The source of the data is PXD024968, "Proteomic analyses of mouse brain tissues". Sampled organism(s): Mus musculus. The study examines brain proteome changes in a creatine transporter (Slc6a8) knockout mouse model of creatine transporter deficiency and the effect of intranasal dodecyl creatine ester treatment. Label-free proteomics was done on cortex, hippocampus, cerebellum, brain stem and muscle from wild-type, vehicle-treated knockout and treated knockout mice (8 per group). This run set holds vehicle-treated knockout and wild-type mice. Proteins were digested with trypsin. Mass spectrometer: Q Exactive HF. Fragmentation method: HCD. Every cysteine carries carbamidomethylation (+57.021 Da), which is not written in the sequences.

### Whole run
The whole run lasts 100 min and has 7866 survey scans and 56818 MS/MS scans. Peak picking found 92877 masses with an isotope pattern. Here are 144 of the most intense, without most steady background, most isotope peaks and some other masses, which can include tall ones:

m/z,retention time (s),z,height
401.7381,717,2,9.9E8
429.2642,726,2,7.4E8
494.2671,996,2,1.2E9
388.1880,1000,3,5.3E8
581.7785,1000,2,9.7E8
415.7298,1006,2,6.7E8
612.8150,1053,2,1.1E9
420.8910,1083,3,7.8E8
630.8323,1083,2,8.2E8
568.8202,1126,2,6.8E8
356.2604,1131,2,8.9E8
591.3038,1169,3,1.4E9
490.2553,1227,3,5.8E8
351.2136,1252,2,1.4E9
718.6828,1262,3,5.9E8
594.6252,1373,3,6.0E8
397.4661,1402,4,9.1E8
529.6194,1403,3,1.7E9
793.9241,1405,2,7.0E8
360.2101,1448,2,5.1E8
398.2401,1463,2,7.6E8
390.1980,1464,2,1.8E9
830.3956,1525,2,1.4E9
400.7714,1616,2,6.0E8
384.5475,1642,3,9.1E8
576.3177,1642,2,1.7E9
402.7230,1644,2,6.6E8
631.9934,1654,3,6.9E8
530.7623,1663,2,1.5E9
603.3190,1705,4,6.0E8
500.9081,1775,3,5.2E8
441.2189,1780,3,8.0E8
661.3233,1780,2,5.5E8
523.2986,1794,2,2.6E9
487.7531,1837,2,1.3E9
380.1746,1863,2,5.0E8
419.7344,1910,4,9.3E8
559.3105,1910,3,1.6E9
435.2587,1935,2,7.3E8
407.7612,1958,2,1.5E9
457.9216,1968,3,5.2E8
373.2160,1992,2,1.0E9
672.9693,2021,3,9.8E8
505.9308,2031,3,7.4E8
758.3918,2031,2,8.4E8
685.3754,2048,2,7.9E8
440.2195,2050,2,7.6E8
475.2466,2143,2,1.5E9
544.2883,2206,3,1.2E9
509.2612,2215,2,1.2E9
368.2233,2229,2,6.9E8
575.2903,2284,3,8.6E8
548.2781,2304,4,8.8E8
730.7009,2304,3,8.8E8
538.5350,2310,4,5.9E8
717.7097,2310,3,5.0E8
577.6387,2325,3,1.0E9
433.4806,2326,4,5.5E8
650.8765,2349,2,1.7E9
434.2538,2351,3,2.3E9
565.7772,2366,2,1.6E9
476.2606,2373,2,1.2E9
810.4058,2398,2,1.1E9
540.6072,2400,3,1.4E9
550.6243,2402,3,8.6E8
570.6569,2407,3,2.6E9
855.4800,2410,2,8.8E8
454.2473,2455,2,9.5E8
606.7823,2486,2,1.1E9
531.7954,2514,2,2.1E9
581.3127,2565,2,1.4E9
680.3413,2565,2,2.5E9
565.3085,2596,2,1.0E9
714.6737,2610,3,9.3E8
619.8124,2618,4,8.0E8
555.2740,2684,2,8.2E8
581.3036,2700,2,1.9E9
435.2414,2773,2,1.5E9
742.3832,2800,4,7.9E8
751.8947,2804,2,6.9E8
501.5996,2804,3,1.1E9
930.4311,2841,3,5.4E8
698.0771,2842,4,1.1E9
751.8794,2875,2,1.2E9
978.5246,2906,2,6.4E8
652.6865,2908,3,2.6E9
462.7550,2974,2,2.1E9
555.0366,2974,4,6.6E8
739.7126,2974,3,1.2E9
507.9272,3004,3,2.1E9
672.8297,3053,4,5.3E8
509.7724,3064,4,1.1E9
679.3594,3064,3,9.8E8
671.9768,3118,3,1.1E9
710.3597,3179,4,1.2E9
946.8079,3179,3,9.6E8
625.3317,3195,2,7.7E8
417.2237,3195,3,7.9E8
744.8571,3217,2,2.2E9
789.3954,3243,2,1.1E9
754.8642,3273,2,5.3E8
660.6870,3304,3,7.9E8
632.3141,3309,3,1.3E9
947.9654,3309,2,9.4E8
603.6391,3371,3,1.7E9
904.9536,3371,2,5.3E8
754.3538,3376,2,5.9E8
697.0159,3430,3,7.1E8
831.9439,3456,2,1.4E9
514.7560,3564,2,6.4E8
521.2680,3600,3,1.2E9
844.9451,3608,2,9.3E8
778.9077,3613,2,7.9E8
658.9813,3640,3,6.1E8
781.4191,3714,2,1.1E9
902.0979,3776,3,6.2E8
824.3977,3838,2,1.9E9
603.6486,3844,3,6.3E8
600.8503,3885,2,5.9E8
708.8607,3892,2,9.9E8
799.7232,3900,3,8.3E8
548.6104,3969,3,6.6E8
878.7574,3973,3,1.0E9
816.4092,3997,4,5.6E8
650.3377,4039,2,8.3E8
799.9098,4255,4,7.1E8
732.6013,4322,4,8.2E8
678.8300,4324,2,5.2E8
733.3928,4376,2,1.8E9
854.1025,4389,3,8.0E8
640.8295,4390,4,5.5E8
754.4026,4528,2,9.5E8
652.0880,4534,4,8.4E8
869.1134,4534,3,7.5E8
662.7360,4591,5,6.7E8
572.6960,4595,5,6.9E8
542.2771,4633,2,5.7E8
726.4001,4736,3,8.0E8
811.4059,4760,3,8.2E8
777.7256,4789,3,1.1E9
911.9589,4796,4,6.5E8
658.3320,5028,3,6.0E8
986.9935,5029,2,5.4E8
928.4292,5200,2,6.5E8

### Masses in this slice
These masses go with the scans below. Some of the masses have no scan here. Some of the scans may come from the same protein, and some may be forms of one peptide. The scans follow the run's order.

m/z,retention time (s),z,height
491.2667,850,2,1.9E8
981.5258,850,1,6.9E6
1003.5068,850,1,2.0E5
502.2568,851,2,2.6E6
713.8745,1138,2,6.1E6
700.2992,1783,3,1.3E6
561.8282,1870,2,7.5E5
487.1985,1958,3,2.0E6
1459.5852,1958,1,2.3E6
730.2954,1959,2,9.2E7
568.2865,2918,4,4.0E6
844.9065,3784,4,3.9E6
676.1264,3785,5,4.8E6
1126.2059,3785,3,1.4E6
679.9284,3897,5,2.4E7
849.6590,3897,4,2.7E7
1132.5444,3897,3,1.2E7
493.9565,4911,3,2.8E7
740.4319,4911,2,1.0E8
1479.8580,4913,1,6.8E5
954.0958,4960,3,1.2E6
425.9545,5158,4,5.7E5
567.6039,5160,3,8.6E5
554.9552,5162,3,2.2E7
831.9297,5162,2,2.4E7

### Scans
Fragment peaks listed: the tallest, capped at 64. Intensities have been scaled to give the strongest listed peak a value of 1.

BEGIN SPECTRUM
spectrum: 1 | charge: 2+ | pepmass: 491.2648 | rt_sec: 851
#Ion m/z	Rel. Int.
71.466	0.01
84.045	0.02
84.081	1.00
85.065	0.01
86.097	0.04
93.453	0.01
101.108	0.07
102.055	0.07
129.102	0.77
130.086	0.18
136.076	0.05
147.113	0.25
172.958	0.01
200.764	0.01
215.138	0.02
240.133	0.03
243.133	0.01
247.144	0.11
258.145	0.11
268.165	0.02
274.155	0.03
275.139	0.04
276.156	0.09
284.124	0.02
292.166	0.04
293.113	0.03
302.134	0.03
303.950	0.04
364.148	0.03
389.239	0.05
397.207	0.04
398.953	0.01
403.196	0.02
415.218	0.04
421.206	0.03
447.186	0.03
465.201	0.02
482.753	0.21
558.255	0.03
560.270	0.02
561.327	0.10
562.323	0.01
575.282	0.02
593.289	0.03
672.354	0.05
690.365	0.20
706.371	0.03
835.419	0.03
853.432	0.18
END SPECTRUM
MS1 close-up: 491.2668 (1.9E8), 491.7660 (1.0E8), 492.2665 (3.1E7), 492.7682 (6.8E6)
Peaks accounted for: y1 +K at 147.113, y2 +E at 276.156, y3 +L at 389.239, y5 +AT at 561.327, y6 +E at 690.365, y7 +Y at 853.432, b2 +KY at 292.166, b3 +E at 421.206, b5 +AT at 593.289, b6 +L at 706.371, b7 +E at 835.419, y1-H2O at 129.102, y1-NH3 at 130.086, y2-H2O at 258.145, y6-H2O at 672.354, b2-H2O at 274.155, b2-NH3 at 275.139, b3-H2O at 403.196, b5-H2O at 575.282, a1 at 101.108, precursor-NH3^2 at 482.753, int TL at 215.138, int LE at 243.133, int EAT-H2O at 284.124, int YE at 293.113, int EAT at 302.134, int YEA at 364.148, int EATL at 415.218, int YEAT at 465.201, imm(E-H2O) at 84.045, imm(K-NH3) at 84.081, imm(L/I) at 86.097, imm(E) at 102.055, imm(Y) at 136.076
Sequence: KYEATLEK
Probability correct: 0.99
Source protein: Albumin (Alb, P07724)

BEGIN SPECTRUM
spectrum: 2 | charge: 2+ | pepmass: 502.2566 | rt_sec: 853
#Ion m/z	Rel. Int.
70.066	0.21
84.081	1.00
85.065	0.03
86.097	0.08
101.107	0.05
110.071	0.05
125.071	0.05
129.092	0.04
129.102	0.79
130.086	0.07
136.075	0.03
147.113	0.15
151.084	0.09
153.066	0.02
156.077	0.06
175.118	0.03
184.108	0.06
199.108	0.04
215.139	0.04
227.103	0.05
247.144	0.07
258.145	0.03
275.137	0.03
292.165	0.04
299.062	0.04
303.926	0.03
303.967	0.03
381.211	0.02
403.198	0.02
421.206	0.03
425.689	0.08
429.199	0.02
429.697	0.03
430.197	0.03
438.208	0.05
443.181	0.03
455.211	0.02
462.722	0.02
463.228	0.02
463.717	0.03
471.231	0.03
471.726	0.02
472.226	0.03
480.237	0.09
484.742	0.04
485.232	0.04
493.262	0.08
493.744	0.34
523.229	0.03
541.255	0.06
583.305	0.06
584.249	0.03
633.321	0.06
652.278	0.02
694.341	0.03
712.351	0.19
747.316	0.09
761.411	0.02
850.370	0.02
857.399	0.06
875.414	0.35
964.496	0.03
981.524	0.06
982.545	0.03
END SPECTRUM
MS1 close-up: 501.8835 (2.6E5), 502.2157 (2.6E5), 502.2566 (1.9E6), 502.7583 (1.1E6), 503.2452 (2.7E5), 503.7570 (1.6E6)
Against scan 1, this peptide measures about 21.98 Da heavier. Shared peaks include scan 1's b2, b3 and y1. Shifted by that mass: scan 1's b7 to 857.399, y5 to 583.305, y6 to 712.351, y7 to 875.414.
Peaks accounted for: y1 +K at 147.113, y5 at 583.305, y6 +E at 712.351, y7 +Y at 875.414, y7^2 at 438.208, b2 +KY at 292.165, b3 +E at 421.206, b7 at 857.399, b7^2 at 429.199, y1-H2O at 129.102, y1-NH3 at 130.086, y6-H2O at 694.341, y7-NH3^2 at 429.697, b2-NH3 at 275.137, b3-H2O at 403.198, a1 at 101.107, precursor-NH3^2 at 493.744, imm(K-NH3) at 84.081, imm(L/I) at 86.097, imm(Y) at 136.075
Sequence: KYEATLEK, carrying a sodium ion in place of a proton (+21.982 Da) at an undetermined site
Probability correct: 0.90
Source protein: Albumin (Alb, P07724)

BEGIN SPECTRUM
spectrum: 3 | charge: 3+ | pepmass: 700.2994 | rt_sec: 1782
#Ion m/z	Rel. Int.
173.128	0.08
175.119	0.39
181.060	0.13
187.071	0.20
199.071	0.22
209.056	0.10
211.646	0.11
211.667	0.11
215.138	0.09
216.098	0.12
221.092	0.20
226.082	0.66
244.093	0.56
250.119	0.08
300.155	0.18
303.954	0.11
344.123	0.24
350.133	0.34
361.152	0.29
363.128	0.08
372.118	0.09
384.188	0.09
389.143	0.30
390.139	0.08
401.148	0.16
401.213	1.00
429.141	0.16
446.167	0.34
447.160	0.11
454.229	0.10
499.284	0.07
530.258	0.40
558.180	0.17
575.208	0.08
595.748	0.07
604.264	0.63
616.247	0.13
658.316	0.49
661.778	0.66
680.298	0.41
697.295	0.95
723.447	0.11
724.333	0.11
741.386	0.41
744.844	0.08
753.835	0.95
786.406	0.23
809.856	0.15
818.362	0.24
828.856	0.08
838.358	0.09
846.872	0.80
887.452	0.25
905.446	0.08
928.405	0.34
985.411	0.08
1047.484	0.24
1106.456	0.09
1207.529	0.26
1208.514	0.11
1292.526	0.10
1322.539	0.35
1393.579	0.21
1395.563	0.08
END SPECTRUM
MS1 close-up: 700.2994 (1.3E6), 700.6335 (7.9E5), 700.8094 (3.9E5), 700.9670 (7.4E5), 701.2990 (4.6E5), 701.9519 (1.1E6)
Peaks accounted for: y1 +R at 175.119, y3 +PE at 401.213, y4 +E at 530.258, y5 +Q at 658.316, y6 +K at 786.406, y7 +T at 887.452, y8 +C at 1047.484, y9 +C at 1207.529, y9^2 at 604.264, y10 +D at 1322.539, y10^2 at 661.778, y11 +A at 1393.579, y11^2 at 697.295, y12^2 +L at 753.835, y13^2 +E at 818.362, y14^2 +G at 846.872, y15^2 +Y at 928.405, y16^2 +N at 985.411, b2 +EN at 244.093, y3-NH3 at 384.188, y9-NH3^2 at 595.748, y12-H2O^2 at 744.844, y13-NH3^2 at 809.856, y14-NH3^2 at 838.358, b2-H2O at 226.082, b3-H2O at 389.143, b4-H2O at 446.167, b5-H2O at 575.208, a2 at 216.098, int GE at 187.071, int YG at 221.092, int GEL at 300.155, int YGE at 350.133
Sequence: ENYGELADCCTKQEPER
Probability correct: 0.99
Source protein: Albumin (Alb, P07724)

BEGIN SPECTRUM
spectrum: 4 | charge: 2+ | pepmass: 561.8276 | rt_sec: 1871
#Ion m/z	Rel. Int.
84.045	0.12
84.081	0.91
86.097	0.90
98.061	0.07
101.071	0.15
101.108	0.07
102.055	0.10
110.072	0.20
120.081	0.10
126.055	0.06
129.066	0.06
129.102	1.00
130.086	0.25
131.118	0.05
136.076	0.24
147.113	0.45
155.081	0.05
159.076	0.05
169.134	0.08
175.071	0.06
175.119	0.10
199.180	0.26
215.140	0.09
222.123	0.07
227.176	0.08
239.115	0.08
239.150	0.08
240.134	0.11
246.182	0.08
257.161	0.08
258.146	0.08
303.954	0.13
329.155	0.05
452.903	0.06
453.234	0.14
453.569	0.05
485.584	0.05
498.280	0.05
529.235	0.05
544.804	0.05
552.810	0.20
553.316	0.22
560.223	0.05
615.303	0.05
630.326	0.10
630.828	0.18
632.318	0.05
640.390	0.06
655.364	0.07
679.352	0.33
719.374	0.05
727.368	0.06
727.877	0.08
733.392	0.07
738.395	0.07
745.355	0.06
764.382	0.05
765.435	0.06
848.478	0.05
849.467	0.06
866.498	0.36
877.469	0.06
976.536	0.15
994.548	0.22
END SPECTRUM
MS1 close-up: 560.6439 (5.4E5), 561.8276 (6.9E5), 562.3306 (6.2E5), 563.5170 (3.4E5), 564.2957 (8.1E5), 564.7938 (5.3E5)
Peaks accounted for: y1 +K at 147.113, y2 +V at 246.182, y7 at 765.435, y8 +T at 866.498, y9 +Q at 994.548, b2 +KQ at 257.161, b7 at 764.382, b8 +L at 877.469, b9 +V at 976.536, y1-H2O at 129.102, y1-NH3 at 130.086, y8-H2O at 848.478, y8-NH3 at 849.467, b2-H2O at 239.150, b2-NH3 at 240.134, a1 at 101.108, precursor-H2O^2 at 552.810, precursor-NH3^2 at 553.316, imm(Q-NH3) at 84.045, imm(K-NH3) at 84.081, imm(L/I) at 86.097, imm(Q) at 101.071
Sequence: KQTALAELVK plus a sodium ion in place of a proton (+21.982 Da), site not determined
Probability correct: 0.90
Source protein: Albumin (Alb, P07724)

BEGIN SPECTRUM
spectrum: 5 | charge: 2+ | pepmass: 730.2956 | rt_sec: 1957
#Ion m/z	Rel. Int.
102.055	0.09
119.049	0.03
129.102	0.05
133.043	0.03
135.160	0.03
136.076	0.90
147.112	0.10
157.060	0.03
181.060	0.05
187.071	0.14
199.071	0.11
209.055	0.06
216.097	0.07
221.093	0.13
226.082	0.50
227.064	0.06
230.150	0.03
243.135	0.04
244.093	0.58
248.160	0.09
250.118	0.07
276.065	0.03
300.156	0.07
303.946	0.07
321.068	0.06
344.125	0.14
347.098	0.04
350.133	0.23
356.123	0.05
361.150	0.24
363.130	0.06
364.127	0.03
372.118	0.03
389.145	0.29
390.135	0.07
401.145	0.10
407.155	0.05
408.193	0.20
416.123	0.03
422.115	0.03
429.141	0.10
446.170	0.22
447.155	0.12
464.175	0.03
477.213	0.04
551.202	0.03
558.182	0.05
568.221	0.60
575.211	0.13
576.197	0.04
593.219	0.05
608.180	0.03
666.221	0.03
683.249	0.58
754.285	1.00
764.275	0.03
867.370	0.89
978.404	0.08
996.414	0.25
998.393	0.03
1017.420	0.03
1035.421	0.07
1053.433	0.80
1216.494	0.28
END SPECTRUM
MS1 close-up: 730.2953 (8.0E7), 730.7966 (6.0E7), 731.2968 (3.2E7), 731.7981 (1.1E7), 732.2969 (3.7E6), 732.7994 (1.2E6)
Relative to scan 3, the neutral mass is about 639.30 Da lighter. Shared peaks include scan 3's b2. Shifted by that mass: scan 3's y6 to 147.112 (y1 here), y7 to 248.160 (y2 here), y8 to 408.193 (y3 here), y9 to 568.221 (y4 here), y10 to 683.249 (y5 here).
Peaks accounted for: y1 +K at 147.112, y2 +T at 248.160, y3 +C at 408.193, y4 +C at 568.221, y5 +D at 683.249, y6 +A at 754.285, y7 +L at 867.370, y8 +E at 996.414, y9 +G at 1053.433, y10 +Y at 1216.494, b2 +EN at 244.093, b3 +Y at 407.155, b4 +G at 464.175, b5 +E at 593.219, y1-H2O at 129.102, y2-H2O at 230.150, y5-NH3 at 666.221, y8-H2O at 978.404, y9-H2O at 1035.421, b2-H2O at 226.082, b2-NH3 at 227.064, b3-H2O at 389.145, b4-H2O at 446.170, b4-NH3 at 447.155, b5-H2O at 575.211, b5-NH3 at 576.197, a1 at 102.055, a2 at 216.097, int GE at 187.071, int YG at 221.093, int EL at 243.135, int DC at 276.065, int GEL at 300.156, int CC at 321.068, int YGE at 350.133, int CCT at 422.115, imm(C(cam)) at 133.043, imm(Y) at 136.076
Sequence: ENYGELADCCTK
Probability correct: 0.99
Source protein: Albumin (Alb, P07724)

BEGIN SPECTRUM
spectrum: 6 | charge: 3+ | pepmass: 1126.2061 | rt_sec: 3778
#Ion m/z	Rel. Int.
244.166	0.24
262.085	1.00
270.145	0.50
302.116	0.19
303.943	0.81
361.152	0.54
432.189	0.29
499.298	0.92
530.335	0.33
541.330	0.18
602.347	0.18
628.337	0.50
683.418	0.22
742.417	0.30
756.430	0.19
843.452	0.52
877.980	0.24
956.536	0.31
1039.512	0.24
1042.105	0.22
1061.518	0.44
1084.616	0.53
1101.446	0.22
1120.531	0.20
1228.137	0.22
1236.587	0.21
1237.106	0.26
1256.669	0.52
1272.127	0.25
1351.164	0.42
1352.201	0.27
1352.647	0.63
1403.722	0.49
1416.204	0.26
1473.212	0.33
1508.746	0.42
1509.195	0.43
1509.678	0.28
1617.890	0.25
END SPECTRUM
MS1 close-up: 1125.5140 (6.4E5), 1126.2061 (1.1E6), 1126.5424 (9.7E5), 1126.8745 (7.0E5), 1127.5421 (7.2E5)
Peaks accounted for: y4 at 499.298, y6 +AI at 683.418, y7 +C at 843.452, y8 +L at 956.536, y9 +K at 1084.616, y11 +GD at 1256.669, y12 +F at 1403.722, y14 +TL at 1617.890, y15^2 +H at 877.980, y22^2 at 1272.127, y24^2 +SA at 1351.164, y26^2 +DE at 1473.212, y27^2 +A at 1508.746, b2 +TC at 262.085, b3 +V at 361.152, b4 +A at 432.189, y21-NH3^2 at 1228.137, precursor-NH3^3 at 1120.531
Sequence: TCVADESAANCDKSLHTLFGDKLCAIPNLR
Probability correct: 0.90
Source protein: Albumin (Alb, P07724)

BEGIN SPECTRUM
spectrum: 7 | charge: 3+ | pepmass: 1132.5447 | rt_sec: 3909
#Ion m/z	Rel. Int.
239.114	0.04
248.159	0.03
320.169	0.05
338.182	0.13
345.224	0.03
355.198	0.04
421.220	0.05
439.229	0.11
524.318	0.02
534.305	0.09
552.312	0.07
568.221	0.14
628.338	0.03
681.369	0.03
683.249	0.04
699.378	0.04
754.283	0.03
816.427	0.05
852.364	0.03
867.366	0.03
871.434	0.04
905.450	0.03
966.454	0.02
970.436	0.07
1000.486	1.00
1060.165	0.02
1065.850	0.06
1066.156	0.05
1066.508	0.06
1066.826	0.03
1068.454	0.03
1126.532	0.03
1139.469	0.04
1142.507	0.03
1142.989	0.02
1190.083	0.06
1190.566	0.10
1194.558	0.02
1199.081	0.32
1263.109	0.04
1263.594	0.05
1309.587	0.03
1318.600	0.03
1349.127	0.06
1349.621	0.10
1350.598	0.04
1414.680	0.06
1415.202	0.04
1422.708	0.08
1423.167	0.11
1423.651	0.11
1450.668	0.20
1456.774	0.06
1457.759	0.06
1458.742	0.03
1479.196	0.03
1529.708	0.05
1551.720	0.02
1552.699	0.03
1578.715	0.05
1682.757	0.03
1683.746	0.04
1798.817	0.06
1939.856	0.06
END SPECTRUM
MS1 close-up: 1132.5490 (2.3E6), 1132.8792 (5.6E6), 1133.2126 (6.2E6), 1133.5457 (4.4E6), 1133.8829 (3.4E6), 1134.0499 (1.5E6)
Relative to scan 5, this peptide measures about 1936.04 Da heavier. The peaks in common include that scan's y2, y4, y5, y6 and y7.
Peaks accounted for: y2 +TK at 248.159, y4 +CC at 568.221, y5 +D at 683.249, y6 +A at 754.283, y7 +L at 867.366, y16 at 1939.856, y16^2 at 970.436, y19^2 +CAI at 1142.507, y21^2 +KL at 1263.109, y23^2 +GD at 1349.127, y25^2 +LF at 1479.196, y26^2 +T at 1529.708, b3 +SLH at 338.182, b4 +T at 439.229, b5 +L at 552.312, b6 +F at 699.378, b8 +GD at 871.434, b13 at 1456.774, b3-H2O at 320.169, b4-H2O at 421.220, b5-H2O at 534.305, b6-H2O at 681.369, a5 at 524.318, precursor-H2O^3 at 1126.532, y23^2 isotope at 1349.621
Sequence: SLHTLFGDKLCAIPNLRENYGELADCCTK
Probability correct: 0.90
Source protein: Albumin (Alb, P07724)

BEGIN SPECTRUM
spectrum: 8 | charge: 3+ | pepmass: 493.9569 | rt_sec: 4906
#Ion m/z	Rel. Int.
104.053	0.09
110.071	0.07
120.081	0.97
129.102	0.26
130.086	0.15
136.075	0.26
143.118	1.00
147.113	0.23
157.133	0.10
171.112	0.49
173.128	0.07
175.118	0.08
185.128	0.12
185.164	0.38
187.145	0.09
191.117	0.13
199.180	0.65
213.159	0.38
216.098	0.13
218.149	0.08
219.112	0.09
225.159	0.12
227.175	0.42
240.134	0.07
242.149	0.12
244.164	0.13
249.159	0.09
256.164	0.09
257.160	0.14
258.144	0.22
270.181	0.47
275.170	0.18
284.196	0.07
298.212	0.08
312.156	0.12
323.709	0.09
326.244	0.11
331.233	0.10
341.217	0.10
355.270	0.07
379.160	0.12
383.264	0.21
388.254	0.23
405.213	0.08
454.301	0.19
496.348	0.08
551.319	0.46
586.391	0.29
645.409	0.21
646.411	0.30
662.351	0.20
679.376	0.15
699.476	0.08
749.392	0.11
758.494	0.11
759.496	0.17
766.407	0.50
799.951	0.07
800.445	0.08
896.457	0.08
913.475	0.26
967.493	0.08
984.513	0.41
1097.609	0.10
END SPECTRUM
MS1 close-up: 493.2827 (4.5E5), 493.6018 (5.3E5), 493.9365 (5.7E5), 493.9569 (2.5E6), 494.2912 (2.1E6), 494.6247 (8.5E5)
Peaks accounted for: y1 +K at 147.113, y2 +Q at 275.170, y3 +L at 388.254, y4 +Y at 551.319, y5 +Q at 679.376, y6 +S at 766.407, y7 +F at 913.475, y8 +A at 984.513, b2 +GL at 171.112, b3 +V at 270.181, b4 +L at 383.264, b5 +I at 496.348, y1-H2O at 129.102, y1-NH3 at 130.086, y2-H2O at 257.160, y2-NH3 at 258.144, y5-NH3 at 662.351, y7-NH3 at 896.457, y8-NH3 at 967.493, a2 at 143.118, a4 at 355.270, int IA-CO at 157.133, int IA at 185.128, int LV-CO at 185.164, int AF-CO at 191.117, int LI-CO at 199.180, int LV at 213.159, int SQ at 216.098, int AF at 219.112, int LI at 227.175, int LQ at 242.149, int LIA at 298.212, int LVL at 326.244, int SQY at 379.160, int QYL at 405.213, imm(F) at 120.081, imm(Y) at 136.075
Sequence: GLVLIAFSQYLQK
Probability correct: 0.99
Source protein: Albumin (Alb, P07724)

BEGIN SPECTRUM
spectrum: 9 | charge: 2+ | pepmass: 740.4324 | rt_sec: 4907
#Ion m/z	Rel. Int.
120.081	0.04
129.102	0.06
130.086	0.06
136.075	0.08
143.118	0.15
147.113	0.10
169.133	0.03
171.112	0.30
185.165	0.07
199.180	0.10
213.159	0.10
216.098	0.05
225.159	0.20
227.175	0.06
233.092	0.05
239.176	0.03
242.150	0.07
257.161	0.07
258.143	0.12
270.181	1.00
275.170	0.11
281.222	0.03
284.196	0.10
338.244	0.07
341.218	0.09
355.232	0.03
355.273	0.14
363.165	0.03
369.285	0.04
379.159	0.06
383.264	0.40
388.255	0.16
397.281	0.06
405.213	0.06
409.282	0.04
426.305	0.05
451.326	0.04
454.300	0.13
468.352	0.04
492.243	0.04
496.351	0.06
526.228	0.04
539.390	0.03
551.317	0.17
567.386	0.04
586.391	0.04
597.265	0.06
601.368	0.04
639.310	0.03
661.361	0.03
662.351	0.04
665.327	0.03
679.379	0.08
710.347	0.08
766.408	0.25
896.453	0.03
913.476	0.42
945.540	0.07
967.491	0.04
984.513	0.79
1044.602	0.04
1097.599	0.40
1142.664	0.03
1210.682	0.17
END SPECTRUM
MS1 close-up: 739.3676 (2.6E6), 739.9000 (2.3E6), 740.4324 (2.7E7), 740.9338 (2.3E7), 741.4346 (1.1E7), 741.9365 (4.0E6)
The same neutral mass as scan 8, at another charge and at about the same time. The peaks in common include scan 8's y1, y2, y3, y4, y5, y6, y7 and y8.
Peaks accounted for: y1 +K at 147.113, y2 +Q at 275.170, y3 +L at 388.255, y4 +Y at 551.317, y5 +Q at 679.379, y6 +S at 766.408, y7 +F at 913.476, y8 +A at 984.513, y9 +I at 1097.599, y10 +L at 1210.682, b2 +GL at 171.112, b3 +V at 270.181, b4 +L at 383.264, b5 +I at 496.351, b6 +A at 567.386, y1-H2O at 129.102, y1-NH3 at 130.086, y2-H2O at 257.161, y2-NH3 at 258.143, y5-NH3 at 662.351, y7-NH3 at 896.453, y8-NH3 at 967.491, a2 at 143.118, a4 at 355.273, a5 at 468.352, a6 at 539.390, int LV-CO at 185.165, int LI-CO at 199.180, int LV at 213.159, int SQ at 216.098, int LI at 227.175, int LQ at 242.150, int FSQ at 363.165, int SQY at 379.159, int VLIA at 397.281, int QYL at 405.213, int SQYL at 492.243, int FSQY at 526.228, imm(F) at 120.081, imm(Y) at 136.075
Sequence: GLVLIAFSQYLQK
Probability correct: 0.99
Source protein: Albumin (Alb, P07724)

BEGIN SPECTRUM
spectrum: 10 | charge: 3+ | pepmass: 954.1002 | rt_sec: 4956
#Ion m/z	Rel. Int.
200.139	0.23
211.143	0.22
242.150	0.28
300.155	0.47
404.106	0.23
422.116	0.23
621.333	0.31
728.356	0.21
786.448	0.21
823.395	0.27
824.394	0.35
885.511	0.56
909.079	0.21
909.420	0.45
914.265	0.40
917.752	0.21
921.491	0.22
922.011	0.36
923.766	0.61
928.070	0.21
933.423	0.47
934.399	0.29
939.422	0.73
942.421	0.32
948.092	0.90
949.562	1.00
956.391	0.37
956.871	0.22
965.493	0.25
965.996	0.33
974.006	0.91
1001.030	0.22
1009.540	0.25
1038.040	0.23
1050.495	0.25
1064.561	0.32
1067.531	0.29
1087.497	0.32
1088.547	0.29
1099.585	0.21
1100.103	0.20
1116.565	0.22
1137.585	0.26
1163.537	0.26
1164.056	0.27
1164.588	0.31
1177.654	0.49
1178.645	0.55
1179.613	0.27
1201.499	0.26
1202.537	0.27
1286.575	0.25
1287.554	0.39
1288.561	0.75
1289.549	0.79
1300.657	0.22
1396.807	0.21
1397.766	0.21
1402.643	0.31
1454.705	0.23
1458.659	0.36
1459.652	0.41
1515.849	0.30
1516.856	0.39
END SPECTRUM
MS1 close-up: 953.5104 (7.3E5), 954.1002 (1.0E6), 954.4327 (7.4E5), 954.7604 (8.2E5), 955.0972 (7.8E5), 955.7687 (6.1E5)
Peaks accounted for: y8 at 949.562, y9 +D at 1064.561, y16^2 at 974.006, y17^2 +D(+37.96) at 1050.495, y19^2 +PE at 1163.537, b3 +CCT at 422.116, b7 at 914.265, b15^2 at 956.391, b21^2 at 1286.575, y16-NH3^2 at 965.493, b3-H2O at 404.106, precursor-H2O^3 at 948.092, y16-NH3^2 isotope at 965.996
Sequence: CCTLPEDQRLPCVEDYLSAILNR with a potassium ion in place of a proton (+37.956 Da); the site is not settled
Probability correct: 0.35
Source protein: Albumin (Alb, P07724), if the peptide is right

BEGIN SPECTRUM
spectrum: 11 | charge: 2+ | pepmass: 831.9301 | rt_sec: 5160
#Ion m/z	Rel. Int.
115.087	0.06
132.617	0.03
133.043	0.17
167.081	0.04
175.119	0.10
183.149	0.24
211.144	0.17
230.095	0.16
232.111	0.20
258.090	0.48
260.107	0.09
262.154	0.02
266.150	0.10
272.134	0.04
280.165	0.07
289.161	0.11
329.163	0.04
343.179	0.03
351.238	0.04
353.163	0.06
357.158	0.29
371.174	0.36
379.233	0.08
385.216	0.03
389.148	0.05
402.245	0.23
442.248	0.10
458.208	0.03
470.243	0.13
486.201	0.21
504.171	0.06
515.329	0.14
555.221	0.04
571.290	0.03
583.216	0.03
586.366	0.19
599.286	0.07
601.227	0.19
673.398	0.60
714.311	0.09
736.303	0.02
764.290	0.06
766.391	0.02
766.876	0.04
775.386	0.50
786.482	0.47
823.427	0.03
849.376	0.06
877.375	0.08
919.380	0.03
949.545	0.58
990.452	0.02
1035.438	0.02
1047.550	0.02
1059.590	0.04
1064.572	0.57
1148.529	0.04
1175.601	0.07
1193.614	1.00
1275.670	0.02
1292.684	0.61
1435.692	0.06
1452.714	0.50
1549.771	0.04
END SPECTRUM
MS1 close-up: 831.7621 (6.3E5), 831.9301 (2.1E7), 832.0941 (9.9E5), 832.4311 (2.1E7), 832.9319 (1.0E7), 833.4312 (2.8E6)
Peaks accounted for: y1 +R at 175.119, y2 +N at 289.161, y3 +L at 402.245, y4 +I at 515.329, y5 +A at 586.366, y6 +S at 673.398, y7 +L at 786.482, y8 +Y at 949.545, y9 +D at 1064.572, y10 +E at 1193.614, y11 +V at 1292.684, y12 +C at 1452.714, y13 +P at 1549.771, y13^2 at 775.386, b2 +LP at 211.144, b3 +C at 371.174, b4 +V at 470.243, b5 +E at 599.286, b6 +D at 714.311, b7 +Y at 877.375, b8 +L at 990.452, b10 +SA at 1148.529, y2-NH3 at 272.134, y3-NH3 at 385.216, y9-NH3 at 1047.550, y10-H2O at 1175.601, y12-NH3 at 1435.692, y13-NH3^2 at 766.876, b3-H2O at 353.163, a2 at 183.149, a3 at 343.179, a4 at 442.248, a5 at 571.290, a7 at 849.376, int PC-CO at 230.095, int CV-CO at 232.111, int PC at 258.090, int CV at 260.107, int PCV at 357.158, int CVE at 389.148, int PCVE at 486.201, int CVED at 504.171, int PCVED at 601.227, int PCVEDY at 764.290, imm(C(cam)) at 133.043
Sequence: LPCVEDYLSAILNR
Probability correct: 0.99
Source protein: Albumin (Alb, P07724)

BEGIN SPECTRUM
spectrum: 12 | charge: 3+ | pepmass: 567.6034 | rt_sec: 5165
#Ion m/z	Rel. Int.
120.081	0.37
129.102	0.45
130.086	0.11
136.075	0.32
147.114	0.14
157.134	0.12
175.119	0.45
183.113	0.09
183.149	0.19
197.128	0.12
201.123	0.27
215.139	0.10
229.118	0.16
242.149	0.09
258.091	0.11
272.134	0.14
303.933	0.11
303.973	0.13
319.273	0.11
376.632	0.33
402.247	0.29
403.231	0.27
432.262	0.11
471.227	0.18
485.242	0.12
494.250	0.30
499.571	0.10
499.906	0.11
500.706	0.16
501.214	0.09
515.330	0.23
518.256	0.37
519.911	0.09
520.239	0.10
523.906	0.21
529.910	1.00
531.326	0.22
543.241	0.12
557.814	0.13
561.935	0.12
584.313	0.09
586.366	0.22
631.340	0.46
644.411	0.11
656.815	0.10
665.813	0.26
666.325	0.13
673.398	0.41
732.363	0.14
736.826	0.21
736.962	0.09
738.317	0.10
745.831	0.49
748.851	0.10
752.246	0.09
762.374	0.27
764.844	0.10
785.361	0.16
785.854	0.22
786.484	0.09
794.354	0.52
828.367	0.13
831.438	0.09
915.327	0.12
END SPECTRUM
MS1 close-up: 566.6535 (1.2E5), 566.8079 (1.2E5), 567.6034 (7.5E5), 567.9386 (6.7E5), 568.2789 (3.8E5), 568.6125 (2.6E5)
Compared with scan 11, this peptide measures about 37.94 Da heavier. Shared peaks include scan 11's y1, y3, y4, y5, y6 and y7. Moved by the same mass, divided by the ion's charge: that scan's b6 to 752.246, b7 to 915.327, y13^2 to 794.354.
Peaks accounted for: y1 +R at 175.119, y3 +LN at 402.247, y4 +I at 515.330, y5 +A at 586.366, y6 +S at 673.398, y7 +L at 786.484, y11^2 at 665.813, y12^2 +C at 745.831, y13^2 +P at 794.354, y13^3 at 529.910, b6 at 752.246, b7 +Y at 915.327, y2-NH3 at 272.134, y11-H2O^2 at 656.815, y12-H2O^2 at 736.826, y13-H2O^2 at 785.361, y13-NH3^2 at 785.854, a2 at 183.149, precursor-NH3^3 at 561.935, imm(Y) at 136.075
Sequence: LPCVEDYLSAILNR with a calcium ion in place of two protons (+37.947 Da); the site is not settled
Probability correct: 0.90
Source protein: Albumin (Alb, P07724)

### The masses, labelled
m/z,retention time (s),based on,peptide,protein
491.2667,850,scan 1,KYEATLEK,Alb
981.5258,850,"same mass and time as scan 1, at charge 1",KYEATLEK,Alb
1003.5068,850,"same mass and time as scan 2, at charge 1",KYEATLEK with a sodium ion in place of a proton (+21.982 Da) (unlocalised),Alb
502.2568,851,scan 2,"KYEATLEK plus a sodium ion in place of a proton (+21.982 Da), site not determined",Alb
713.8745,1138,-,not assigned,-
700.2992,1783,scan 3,ENYGELADCCTKQEPER,Alb
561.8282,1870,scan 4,"KQTALAELVK plus a sodium ion in place of a proton (+21.982 Da), site not determined",Alb
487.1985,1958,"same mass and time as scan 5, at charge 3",ENYGELADCCTK,Alb
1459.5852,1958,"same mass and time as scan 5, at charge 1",ENYGELADCCTK,Alb
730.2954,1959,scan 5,ENYGELADCCTK,Alb
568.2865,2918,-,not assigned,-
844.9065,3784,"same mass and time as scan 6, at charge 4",TCVADESAANCDKSLHTLFGDKLCAIPNLR,Alb
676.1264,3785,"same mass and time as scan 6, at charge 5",TCVADESAANCDKSLHTLFGDKLCAIPNLR,Alb
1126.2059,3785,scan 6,TCVADESAANCDKSLHTLFGDKLCAIPNLR,Alb
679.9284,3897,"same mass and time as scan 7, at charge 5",SLHTLFGDKLCAIPNLRENYGELADCCTK,Alb
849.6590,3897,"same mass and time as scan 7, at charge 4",SLHTLFGDKLCAIPNLRENYGELADCCTK,Alb
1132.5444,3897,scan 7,SLHTLFGDKLCAIPNLRENYGELADCCTK,Alb
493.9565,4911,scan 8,GLVLIAFSQYLQK,Alb
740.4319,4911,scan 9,GLVLIAFSQYLQK,Alb
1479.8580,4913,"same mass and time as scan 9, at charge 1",GLVLIAFSQYLQK,Alb
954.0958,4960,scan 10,CCTLPEDQRLPCVEDYLSAILNR + a potassium ion in place of a proton (+37.956 Da) (site open) (only a guess),"Alb, if the peptide is right"
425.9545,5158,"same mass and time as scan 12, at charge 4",LPCVEDYLSAILNR + a calcium ion in place of two protons (+37.947 Da) (site open),Alb
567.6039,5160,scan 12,"LPCVEDYLSAILNR, carrying a calcium ion in place of two protons (+37.947 Da) at an undetermined site",Alb
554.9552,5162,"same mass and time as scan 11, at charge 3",LPCVEDYLSAILNR,Alb
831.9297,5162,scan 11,LPCVEDYLSAILNR,Alb

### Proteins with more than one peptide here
- Scans 1, 2, 3, 4, 5, 6, 7, 8, 9, 11 and 12: 8 peptides of Albumin (Alb, P07724). These scans cover residues 45-57, 76-122, 376-383, 470-483 and 549-558 of its 608 residues. Scan 10 may belong here too.